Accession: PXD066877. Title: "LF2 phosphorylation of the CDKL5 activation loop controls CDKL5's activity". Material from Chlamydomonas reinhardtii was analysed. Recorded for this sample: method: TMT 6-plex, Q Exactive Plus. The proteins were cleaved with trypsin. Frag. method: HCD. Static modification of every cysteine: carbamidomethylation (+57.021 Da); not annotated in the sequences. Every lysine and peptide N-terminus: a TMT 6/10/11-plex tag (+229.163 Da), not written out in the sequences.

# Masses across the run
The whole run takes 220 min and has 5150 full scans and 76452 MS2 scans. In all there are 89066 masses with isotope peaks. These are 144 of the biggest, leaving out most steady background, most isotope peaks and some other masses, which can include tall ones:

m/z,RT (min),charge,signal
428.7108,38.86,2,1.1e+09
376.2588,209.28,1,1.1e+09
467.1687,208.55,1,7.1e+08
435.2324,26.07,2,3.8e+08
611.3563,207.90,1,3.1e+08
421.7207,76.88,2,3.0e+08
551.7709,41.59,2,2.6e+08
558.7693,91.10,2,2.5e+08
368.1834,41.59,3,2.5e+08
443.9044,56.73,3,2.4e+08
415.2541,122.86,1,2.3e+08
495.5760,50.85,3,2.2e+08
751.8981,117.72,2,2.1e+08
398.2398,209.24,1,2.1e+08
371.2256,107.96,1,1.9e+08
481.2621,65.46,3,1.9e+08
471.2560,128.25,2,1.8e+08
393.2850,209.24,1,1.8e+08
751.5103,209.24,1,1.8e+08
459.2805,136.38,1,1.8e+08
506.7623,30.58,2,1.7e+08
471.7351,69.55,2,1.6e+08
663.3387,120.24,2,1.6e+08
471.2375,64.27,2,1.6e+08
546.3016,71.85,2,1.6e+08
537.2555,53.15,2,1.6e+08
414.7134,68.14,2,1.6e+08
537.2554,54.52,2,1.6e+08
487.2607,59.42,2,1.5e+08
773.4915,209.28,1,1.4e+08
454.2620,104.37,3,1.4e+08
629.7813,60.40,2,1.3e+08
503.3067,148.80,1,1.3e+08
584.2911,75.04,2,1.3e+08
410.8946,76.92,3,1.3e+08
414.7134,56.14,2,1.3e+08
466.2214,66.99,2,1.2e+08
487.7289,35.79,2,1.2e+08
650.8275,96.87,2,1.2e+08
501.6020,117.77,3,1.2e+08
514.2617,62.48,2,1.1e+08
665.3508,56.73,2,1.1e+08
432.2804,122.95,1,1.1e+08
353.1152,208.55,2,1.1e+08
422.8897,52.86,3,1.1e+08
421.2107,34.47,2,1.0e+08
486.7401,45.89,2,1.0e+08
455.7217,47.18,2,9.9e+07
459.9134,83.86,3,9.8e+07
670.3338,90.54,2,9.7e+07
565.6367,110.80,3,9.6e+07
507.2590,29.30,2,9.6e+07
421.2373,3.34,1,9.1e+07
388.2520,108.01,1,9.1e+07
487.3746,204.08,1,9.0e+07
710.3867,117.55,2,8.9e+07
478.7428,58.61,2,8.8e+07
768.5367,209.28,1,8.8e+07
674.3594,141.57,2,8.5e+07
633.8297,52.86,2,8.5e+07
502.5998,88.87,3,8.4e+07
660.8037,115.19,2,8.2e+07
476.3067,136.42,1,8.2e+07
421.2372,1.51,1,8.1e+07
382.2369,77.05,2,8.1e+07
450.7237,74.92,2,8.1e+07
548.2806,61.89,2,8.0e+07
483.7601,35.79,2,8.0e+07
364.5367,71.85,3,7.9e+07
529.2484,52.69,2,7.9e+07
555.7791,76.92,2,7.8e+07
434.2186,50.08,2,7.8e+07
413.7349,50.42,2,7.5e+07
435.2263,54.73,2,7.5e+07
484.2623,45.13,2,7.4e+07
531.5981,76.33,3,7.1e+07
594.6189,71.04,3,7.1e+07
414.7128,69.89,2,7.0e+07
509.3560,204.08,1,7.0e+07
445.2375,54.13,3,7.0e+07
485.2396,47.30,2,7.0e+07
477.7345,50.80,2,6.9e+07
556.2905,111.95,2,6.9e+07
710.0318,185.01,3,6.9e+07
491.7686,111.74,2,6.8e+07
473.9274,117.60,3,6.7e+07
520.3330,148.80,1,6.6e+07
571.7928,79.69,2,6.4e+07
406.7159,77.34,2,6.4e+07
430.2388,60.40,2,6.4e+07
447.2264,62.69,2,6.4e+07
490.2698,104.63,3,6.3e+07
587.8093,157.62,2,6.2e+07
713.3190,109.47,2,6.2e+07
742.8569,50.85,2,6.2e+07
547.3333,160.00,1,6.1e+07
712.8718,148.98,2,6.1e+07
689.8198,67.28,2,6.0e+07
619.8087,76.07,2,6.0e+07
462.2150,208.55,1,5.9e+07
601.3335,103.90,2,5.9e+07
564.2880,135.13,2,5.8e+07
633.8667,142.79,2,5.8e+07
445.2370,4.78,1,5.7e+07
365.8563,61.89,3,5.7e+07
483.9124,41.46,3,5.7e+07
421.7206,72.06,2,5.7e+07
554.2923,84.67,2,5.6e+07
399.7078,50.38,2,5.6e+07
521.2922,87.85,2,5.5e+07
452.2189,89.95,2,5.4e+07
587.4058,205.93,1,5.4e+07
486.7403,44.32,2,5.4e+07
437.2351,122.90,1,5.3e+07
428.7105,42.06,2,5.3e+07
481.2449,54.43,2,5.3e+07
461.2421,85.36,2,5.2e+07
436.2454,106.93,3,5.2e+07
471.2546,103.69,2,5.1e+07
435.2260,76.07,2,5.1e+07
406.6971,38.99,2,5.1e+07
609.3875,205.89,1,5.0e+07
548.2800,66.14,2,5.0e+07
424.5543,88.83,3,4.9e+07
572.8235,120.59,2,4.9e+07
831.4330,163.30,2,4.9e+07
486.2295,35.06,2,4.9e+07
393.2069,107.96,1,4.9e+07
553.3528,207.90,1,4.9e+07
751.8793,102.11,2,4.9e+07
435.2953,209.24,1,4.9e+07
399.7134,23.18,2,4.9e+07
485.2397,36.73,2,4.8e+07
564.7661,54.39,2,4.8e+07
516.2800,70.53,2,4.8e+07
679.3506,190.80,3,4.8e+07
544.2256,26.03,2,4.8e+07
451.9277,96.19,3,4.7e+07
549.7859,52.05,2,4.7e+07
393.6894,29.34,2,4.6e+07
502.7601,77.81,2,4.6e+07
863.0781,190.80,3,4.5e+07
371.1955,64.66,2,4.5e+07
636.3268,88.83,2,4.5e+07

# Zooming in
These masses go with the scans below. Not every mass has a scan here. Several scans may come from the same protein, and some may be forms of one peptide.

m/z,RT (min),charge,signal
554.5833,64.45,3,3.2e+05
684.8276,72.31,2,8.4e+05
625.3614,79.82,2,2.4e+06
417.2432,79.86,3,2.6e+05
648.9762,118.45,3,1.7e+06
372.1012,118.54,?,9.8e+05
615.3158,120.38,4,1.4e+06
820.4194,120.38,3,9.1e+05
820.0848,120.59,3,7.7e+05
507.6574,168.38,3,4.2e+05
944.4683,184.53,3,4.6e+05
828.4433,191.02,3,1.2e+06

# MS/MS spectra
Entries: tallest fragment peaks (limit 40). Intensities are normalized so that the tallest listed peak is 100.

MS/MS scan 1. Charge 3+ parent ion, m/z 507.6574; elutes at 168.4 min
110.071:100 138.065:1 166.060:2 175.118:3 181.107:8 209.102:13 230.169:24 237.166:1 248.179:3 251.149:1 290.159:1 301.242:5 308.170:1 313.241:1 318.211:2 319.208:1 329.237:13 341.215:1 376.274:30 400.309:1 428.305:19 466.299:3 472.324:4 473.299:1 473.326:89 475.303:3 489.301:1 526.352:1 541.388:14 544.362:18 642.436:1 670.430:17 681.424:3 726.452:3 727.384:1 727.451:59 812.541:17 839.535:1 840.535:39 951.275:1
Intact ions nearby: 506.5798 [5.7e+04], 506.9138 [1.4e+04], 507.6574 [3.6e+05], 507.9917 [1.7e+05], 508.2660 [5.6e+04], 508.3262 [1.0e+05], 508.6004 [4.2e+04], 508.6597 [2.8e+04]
Assignment: VVLEGLHAPK
P(correct): 99%
Source protein: adenylate kinase (CHLRE_01g029750v5, A0A2K3E6L7)
Labelled peaks: 376.274 = y1 | 473.326 = y2 | 237.166 = y2^2 | 544.362 = y3 | 681.424 = y4 | 341.215 = y4^2 | 329.237 = b1 | 428.305 = b2 | 541.388 = b3 | 670.430 = b4 | 727.451 = b5 | 840.535 = b6 | 489.301 = b7^2 | 526.352 = y3-H2O | 301.242 = a1 | 400.309 = a2 | 642.436 = a4 | 812.541 = a6 | 181.107 = internal-HA-CO | 209.102 = internal-HA | 251.149 = internal-LH | 308.170 = internal-GLH | 110.071 = H immonium | 230.169 = intact tag

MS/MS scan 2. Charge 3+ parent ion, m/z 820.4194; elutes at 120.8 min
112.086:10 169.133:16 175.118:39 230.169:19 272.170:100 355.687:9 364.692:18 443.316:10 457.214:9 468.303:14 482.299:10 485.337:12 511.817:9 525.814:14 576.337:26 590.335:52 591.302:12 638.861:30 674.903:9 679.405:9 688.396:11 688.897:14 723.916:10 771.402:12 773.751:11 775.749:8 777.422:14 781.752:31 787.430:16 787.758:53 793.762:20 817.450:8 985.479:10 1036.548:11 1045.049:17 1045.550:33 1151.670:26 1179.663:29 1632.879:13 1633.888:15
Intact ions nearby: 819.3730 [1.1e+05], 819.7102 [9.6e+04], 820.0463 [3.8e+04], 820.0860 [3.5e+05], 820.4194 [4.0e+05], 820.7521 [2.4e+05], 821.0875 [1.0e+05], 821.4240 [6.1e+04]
Assignment: VRPGGPGLSEPVAADSGRSS[Phospho]PR as its M+1 isotope
P(correct): 80%
Could also be: VRPGGPGLSEPVAADSGRS[Phospho]SPR as its M+1 isotope - 5%
The peaks do not settle the modification site.
Source protein: Presenilin (CHLRE_02g078858v5, A0A2K3E0E4)
Labelled peaks (top candidate): 175.118 = y1 | 272.170 = y2 | 485.337 = b2 | 482.299 = b8^2 | 525.814 = b9^2 | 1179.663 = b10 | 590.335 = b10^2 | 638.861 = b11^2 | 688.396 = b12^2 | 723.916 = b13^2 | 1632.879 = b15 | 364.692 = y7-H3PO4^2 | 985.479 = y10-H3PO4 | 591.302 = y12-H3PO4^2 | 679.405 = b5-NH3 | 1045.049 = b20-H3PO4^2 | 1151.670 = a10 | 112.086 = R-NH3 immonium | 230.169 = intact tag | 688.897 = b12^2 iso1 | 1045.550 = b20-H3PO4^2 iso1 | 1633.888 = b15 iso1

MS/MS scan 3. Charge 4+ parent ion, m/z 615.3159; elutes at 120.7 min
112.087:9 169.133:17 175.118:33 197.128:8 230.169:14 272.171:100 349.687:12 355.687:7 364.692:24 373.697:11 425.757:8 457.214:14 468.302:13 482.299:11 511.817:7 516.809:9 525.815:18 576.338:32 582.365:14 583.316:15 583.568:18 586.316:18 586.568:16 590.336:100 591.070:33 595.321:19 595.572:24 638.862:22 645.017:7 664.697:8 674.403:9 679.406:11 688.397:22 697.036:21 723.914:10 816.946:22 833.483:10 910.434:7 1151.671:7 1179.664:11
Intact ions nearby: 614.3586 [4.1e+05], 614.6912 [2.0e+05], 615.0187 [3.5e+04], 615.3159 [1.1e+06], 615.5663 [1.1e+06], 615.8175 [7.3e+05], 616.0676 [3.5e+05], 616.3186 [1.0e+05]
Assignment: VRPGGPGLSEPVAADSGRSS[Phospho]PR
P(correct): 85%
Could also be: VRPGGPGLSEPVAADSGRS[Phospho]SPR - 5%; VRPGGPGLSEPVAADS[Phospho]GRSSPR - 5%
The peaks do not settle the modification site.
Source protein: Presenilin (CHLRE_02g078858v5, A0A2K3E0E4)
Labelled peaks (top candidate): 175.118 = y1 | 272.171 = y2 | 425.757 = b7^2 | 482.299 = b8^2 | 525.815 = b9^2 | 1179.664 = b10 | 590.336 = b10^2 | 638.862 = b11^2 | 688.397 = b12^2 | 723.914 = b13^2 | 816.946 = b15^2 | 645.017 = b18^3 | 364.692 = y7-H3PO4^2 | 679.406 = b5-NH3 | 833.483 = b7-NH3 | 516.809 = b9-H2O^2 | 1151.671 = a10 | 169.133 = internal-PV-CO | 197.128 = internal-PV | 112.087 = R-NH3 immonium | 230.169 = intact tag

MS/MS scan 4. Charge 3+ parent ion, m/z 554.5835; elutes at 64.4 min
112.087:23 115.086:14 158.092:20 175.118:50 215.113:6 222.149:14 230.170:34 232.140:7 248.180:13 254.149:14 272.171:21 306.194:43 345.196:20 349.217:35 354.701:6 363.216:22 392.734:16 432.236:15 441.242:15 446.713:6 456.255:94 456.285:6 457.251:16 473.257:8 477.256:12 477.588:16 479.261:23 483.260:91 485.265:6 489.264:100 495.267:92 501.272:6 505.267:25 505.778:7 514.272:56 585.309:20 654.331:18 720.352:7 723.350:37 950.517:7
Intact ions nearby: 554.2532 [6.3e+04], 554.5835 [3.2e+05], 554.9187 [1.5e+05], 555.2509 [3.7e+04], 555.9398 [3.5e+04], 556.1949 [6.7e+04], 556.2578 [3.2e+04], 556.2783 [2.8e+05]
Assignment: GRVS[Phospho]NSS[Phospho]AGPQGR
P(correct): 70%
Could also be: GRVS[Phospho]NS[Phospho]SAGPQGR - 25%
The peaks do not settle the modification site.
Source protein: Presenilin (CHLRE_02g078858v5, A0A2K3E0E4)
Labelled peaks (top candidate): 175.118 = y1 | 232.140 = y2 | 457.251 = y4 | 514.272 = y5 | 585.309 = y6 | 222.149 = b2^2 | 158.092 = y1-NH3 | 215.113 = y2-NH3 | 654.331 = y7-H3PO4 | 306.194 = b4-H3PO4^2 | 363.216 = b5-H3PO4^2 | 446.713 = b6-H2O^2 | 112.087 = R-NH3 immonium | 230.170 = intact tag

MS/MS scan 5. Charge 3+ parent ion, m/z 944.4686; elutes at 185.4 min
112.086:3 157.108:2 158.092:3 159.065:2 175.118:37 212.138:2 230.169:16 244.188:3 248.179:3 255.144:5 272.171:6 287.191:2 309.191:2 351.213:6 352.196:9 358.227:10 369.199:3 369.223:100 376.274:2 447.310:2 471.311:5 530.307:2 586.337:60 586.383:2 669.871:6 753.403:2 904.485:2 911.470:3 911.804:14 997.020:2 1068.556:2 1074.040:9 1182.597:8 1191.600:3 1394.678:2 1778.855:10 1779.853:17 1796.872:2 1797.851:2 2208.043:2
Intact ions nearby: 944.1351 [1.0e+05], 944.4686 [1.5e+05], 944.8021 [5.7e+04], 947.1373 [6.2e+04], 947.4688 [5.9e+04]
Assignment: GALDPYLRGPS[Phospho]GGGGVAAAGGAAGGDPPR as its M+1 isotope
P(correct): 90%
Source protein: Presenilin (CHLRE_02g078858v5, A0A2K3E0E4)
Labelled peaks: 175.118 = y1 | 272.171 = y2 | 369.223 = y3 | 1394.678 = y18 | 287.191 = b1 | 358.227 = b2 | 471.311 = b3 | 586.337 = b4 | 157.108 = y1-H2O | 158.092 = y1-NH3 | 255.144 = y2-NH3 | 351.213 = y3-H2O | 352.196 = y3-NH3 | 1074.040 = y25-H3PO4^2 | 669.871 = b11-H3PO4^2 | 904.485 = b18-H3PO4^2 | 997.020 = b21-H3PO4^2 | 1182.597 = b26-H3PO4^2 | 911.470 = p-H3PO4^3 | 530.307 = internal-PYLR | 112.086 = R-NH3 immonium | 230.169 = intact tag | 911.804 = p-H3PO4^3 iso1

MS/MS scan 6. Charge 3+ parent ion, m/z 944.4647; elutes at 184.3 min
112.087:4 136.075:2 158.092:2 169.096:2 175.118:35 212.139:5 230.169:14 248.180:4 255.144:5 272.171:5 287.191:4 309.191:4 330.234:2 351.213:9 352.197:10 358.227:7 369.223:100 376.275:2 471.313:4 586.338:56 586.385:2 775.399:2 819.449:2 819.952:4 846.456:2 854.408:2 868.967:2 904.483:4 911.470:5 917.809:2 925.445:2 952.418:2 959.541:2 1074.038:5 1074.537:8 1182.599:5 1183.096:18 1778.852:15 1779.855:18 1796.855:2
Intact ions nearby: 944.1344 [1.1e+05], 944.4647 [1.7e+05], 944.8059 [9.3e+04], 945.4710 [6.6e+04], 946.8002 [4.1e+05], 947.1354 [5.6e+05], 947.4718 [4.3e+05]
Assignment: GALDPYLRGPS[Phospho]GGGGVAAAGGAAGGDPPR as its M+1 isotope
P(correct): 90%
Source protein: Presenilin (CHLRE_02g078858v5, A0A2K3E0E4)
Labelled peaks: 175.118 = y1 | 272.171 = y2 | 369.223 = y3 | 854.408 = y10 | 925.445 = y11 | 287.191 = b1 | 358.227 = b2 | 471.313 = b3 | 586.338 = b4 | 846.456 = b6 | 959.541 = b7 | 158.092 = y1-NH3 | 255.144 = y2-NH3 | 351.213 = y3-H2O | 352.197 = y3-NH3 | 1074.038 = y25-H3PO4^2 | 868.967 = b17-H3PO4^2 | 904.483 = b18-H3PO4^2 | 1182.599 = b26-H3PO4^2 | 330.234 = a2 | 911.470 = p-H3PO4^3 | 112.087 = R-NH3 immonium | 136.075 = Y immonium | 230.169 = intact tag | 1074.537 = y25-H3PO4^2 iso1 | 1183.096 = b26-H3PO4^2 iso1

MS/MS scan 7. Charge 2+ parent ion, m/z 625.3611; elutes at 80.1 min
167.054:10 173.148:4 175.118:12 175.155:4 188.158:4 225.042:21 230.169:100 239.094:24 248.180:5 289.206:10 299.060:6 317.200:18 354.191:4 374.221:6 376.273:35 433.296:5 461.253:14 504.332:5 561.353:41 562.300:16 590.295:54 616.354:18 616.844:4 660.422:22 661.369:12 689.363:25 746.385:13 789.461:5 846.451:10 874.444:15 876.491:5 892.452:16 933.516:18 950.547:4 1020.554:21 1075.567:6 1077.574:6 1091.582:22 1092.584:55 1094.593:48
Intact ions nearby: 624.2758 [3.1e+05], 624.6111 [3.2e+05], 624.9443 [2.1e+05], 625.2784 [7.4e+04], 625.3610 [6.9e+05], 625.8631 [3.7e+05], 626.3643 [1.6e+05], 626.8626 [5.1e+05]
Assignment: SGSEVGQK
P(correct): 99%
Source protein: adenylate kinase (CHLRE_01g029750v5, A0A2K3E6L7)
Labelled peaks: 376.273 = y1 | 504.332 = y2 | 561.353 = y3 | 660.422 = y4 | 789.461 = y5 | 876.491 = y6 | 933.516 = y7 | 317.200 = b1 | 374.221 = b2 | 461.253 = b3 | 590.295 = b4 | 689.363 = b5 | 746.385 = b6 | 874.444 = b7 | 289.206 = a1 | 562.300 = a4 | 661.369 = a5 | 846.451 = a7 | 616.354 = p-H2O^2 | 616.844 = p-NH3^2 | 230.169 = intact tag

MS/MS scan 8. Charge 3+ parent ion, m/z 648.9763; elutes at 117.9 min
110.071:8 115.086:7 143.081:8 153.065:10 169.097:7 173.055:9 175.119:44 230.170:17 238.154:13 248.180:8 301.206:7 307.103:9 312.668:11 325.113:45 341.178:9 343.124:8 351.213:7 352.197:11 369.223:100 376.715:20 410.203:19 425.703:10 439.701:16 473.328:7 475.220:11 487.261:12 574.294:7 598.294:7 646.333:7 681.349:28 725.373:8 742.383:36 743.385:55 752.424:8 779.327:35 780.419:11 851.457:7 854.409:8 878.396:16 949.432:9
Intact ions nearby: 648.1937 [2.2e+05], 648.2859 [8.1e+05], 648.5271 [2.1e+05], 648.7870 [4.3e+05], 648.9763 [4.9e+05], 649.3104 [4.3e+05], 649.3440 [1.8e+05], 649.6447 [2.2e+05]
Assignment: GPS[Phospho]GGGGVAAAGGAAGGDPPR
P(correct): 90%
Source protein: Presenilin (CHLRE_02g078858v5, A0A2K3E0E4)
Labelled peaks: 175.119 = y1 | 369.223 = y3 | 598.294 = y6 | 854.409 = y10 | 779.327 = b7 | 878.396 = b8 | 949.432 = b9 | 351.213 = y3-H2O | 352.197 = y3-NH3 | 681.349 = b7-H3PO4 | 780.419 = b8-H3PO4 | 851.457 = b9-H3PO4 | 115.086 = internal-AA-CO | 143.081 = internal-AA | 173.055 = internal-GD | 230.170 = intact tag

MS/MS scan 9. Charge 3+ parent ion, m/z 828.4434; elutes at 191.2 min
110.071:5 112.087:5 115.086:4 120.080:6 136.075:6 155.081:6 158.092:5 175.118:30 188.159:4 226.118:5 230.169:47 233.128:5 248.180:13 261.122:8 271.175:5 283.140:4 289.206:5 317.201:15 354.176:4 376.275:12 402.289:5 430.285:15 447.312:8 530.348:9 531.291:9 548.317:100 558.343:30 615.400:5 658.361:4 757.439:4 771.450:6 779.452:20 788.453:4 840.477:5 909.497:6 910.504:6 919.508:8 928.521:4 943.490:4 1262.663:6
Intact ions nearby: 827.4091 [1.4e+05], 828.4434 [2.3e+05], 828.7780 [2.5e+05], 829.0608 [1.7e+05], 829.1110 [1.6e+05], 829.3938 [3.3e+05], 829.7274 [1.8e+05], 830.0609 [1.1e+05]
Assignment: SLQPGAGAS[Phospho]SGKGALDPYLR
P(correct): 45%
Could also be: SLQPGAGASS[Phospho]GKGALDPYLR - 40%
The peaks do not settle the modification site.
Source protein: Presenilin (CHLRE_02g078858v5, A0A2K3E0E4)
Labelled peaks (top candidate): 175.118 = y1 | 548.317 = y4 | 317.201 = b1 | 430.285 = b2 | 558.343 = b3 | 840.477 = b7 | 158.092 = y1-NH3 | 271.175 = y2-NH3 | 531.291 = y4-NH3 | 919.508 = b16-H3PO4^2 | 289.206 = a1 | 402.289 = a2 | 530.348 = a3 | 155.081 = internal-PG | 226.118 = internal-QP | 233.128 = internal-PY-CO | 261.122 = internal-PY | 283.140 = internal-QPG | 354.176 = internal-QPGA | 112.087 = R-NH3 immonium | 136.075 = Y immonium | 230.169 = intact tag

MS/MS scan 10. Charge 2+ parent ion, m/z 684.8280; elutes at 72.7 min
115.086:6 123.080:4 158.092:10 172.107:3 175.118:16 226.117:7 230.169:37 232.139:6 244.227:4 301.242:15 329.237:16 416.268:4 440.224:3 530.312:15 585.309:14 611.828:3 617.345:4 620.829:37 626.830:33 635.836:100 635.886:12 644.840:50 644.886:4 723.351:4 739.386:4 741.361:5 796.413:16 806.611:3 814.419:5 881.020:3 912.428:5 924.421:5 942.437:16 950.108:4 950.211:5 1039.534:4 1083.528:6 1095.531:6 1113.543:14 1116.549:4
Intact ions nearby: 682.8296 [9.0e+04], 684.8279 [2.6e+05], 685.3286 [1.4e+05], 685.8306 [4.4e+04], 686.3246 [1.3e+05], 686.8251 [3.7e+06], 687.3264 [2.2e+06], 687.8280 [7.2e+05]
Assignment: VSNSS[Phospho]AGPQGR
P(correct): 95%
Source protein: Presenilin (CHLRE_02g078858v5, A0A2K3E0E4)
Labelled peaks: 175.118 = y1 | 232.139 = y2 | 585.309 = y6 | 329.237 = b1 | 416.268 = b2 | 530.312 = b3 | 617.345 = b4 | 158.092 = y1-NH3 | 440.224 = y4-NH3 | 741.361 = y8-H3PO4 | 942.437 = y10-H3PO4 | 814.419 = b7-H3PO4 | 1039.534 = b9-H3PO4 | 301.242 = a1 | 635.836 = p-H3PO4^2 | 226.117 = internal-PQ | 230.169 = intact tag

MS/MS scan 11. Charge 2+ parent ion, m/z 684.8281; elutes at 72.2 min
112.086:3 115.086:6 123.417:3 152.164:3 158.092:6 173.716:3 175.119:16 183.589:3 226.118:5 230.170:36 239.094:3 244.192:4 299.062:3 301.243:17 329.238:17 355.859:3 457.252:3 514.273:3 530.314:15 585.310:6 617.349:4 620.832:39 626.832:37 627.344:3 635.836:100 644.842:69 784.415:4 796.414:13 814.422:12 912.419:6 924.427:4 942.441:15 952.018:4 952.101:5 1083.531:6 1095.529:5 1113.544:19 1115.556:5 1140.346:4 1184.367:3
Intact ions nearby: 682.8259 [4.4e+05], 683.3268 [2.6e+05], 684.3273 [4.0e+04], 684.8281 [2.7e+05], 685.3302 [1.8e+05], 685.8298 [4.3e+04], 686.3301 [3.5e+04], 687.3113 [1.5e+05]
Same precursor as scan 10. Shared peaks include that scan's b1, b3, b4, y1 and y6.
Assignment: VSNSS[Phospho]AGPQGR
P(correct): 95%
Source protein: Presenilin (CHLRE_02g078858v5, A0A2K3E0E4)
Labelled peaks: 175.119 = y1 | 457.252 = y4 | 514.273 = y5 | 585.310 = y6 | 329.238 = b1 | 530.314 = b3 | 617.349 = b4 | 158.092 = y1-NH3 | 942.441 = y10-H3PO4 | 814.422 = b7-H3PO4 | 301.243 = a1 | 635.836 = p-H3PO4^2 | 226.118 = internal-PQ | 112.086 = R-NH3 immonium | 230.170 = intact tag

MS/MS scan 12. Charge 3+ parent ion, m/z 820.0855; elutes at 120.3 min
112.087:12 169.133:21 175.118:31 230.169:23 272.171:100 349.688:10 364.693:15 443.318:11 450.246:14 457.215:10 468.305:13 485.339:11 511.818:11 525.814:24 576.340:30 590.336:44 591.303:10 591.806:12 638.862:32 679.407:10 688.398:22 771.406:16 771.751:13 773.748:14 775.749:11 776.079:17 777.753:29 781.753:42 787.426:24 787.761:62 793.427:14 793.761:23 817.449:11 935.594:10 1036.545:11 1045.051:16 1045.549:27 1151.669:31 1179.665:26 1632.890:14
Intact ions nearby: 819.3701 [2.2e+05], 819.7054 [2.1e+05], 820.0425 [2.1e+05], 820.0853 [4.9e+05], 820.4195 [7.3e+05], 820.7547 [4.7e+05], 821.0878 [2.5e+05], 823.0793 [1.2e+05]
Same neutral mass as scan 3, at another charge and at about the same time. The peaks in common include that scan's b9^2, b10, b10^2, b11^2, b12^2, y1 and y2.
Assignment: VRPGGPGLSEPVAADSGRSS[Phospho]PR
P(correct): 80%
Source protein: Presenilin (CHLRE_02g078858v5, A0A2K3E0E4), if the peptide is right
Labelled peaks: 175.118 = y1 | 272.171 = y2 | 485.339 = b2 | 525.814 = b9^2 | 1179.665 = b10 | 590.336 = b10^2 | 638.862 = b11^2 | 688.398 = b12^2 | 1632.890 = b15 | 364.693 = y7-H3PO4^2 | 591.303 = y12-H3PO4^2 | 679.407 = b5-NH3 | 1045.051 = b20-H3PO4^2 | 1151.669 = a10 | 787.426 = p-H3PO4^3 | 112.087 = R-NH3 immonium | 230.169 = intact tag | 591.806 = y12-H3PO4^2 iso1 | 787.761 = p-H3PO4^3 iso1 | 1045.549 = b20-H3PO4^2 iso1

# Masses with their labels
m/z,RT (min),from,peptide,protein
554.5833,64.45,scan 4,GRVS[Phospho]NSS[Phospho]AGPQGR (site uncertain),Presenilin (A0A2K3E0E4)
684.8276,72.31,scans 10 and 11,VSNSS[Phospho]AGPQGR,Presenilin (A0A2K3E0E4)
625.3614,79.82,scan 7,SGSEVGQK,adenylate kinase (A0A2K3E6L7)
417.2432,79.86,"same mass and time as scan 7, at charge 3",SGSEVGQK,adenylate kinase (A0A2K3E6L7)
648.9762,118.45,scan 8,GPS[Phospho]GGGGVAAAGGAAGGDPPR,Presenilin (A0A2K3E0E4)
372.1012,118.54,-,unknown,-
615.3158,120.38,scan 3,VRPGGPGLSEPVAADSGRSS[Phospho]PR (site uncertain),Presenilin (A0A2K3E0E4)
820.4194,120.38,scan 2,VRPGGPGLSEPVAADSGRSS[Phospho]PR as its M+1 isotope (site uncertain),Presenilin (A0A2K3E0E4)
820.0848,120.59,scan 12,VRPGGPGLSEPVAADSGRSS[Phospho]PR (uncertain),"Presenilin (A0A2K3E0E4), if the peptide is right"
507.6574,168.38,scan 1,VVLEGLHAPK,adenylate kinase (A0A2K3E6L7)
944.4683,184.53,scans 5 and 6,GALDPYLRGPS[Phospho]GGGGVAAAGGAAGGDPPR as its M+1 isotope,Presenilin (A0A2K3E0E4)
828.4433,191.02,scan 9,SLQPGAGAS[Phospho]SGKGALDPYLR (site uncertain),Presenilin (A0A2K3E0E4)

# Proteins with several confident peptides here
- Scans 1 and 7: 2 peptides of adenylate kinase (CHLRE_01g029750v5, A0A2K3E6L7). These scans cover residues 239-248 and 321-328 of its 1747 residues.
- Scans 2, 3, 4, 5, 6, 8, 9, 10 and 11: 6 peptides of Presenilin (CHLRE_02g078858v5, A0A2K3E0E4). These scans cover residues 442-463, 499-511 and 515-555 of its 724 residues. Scan 12 may belong here too.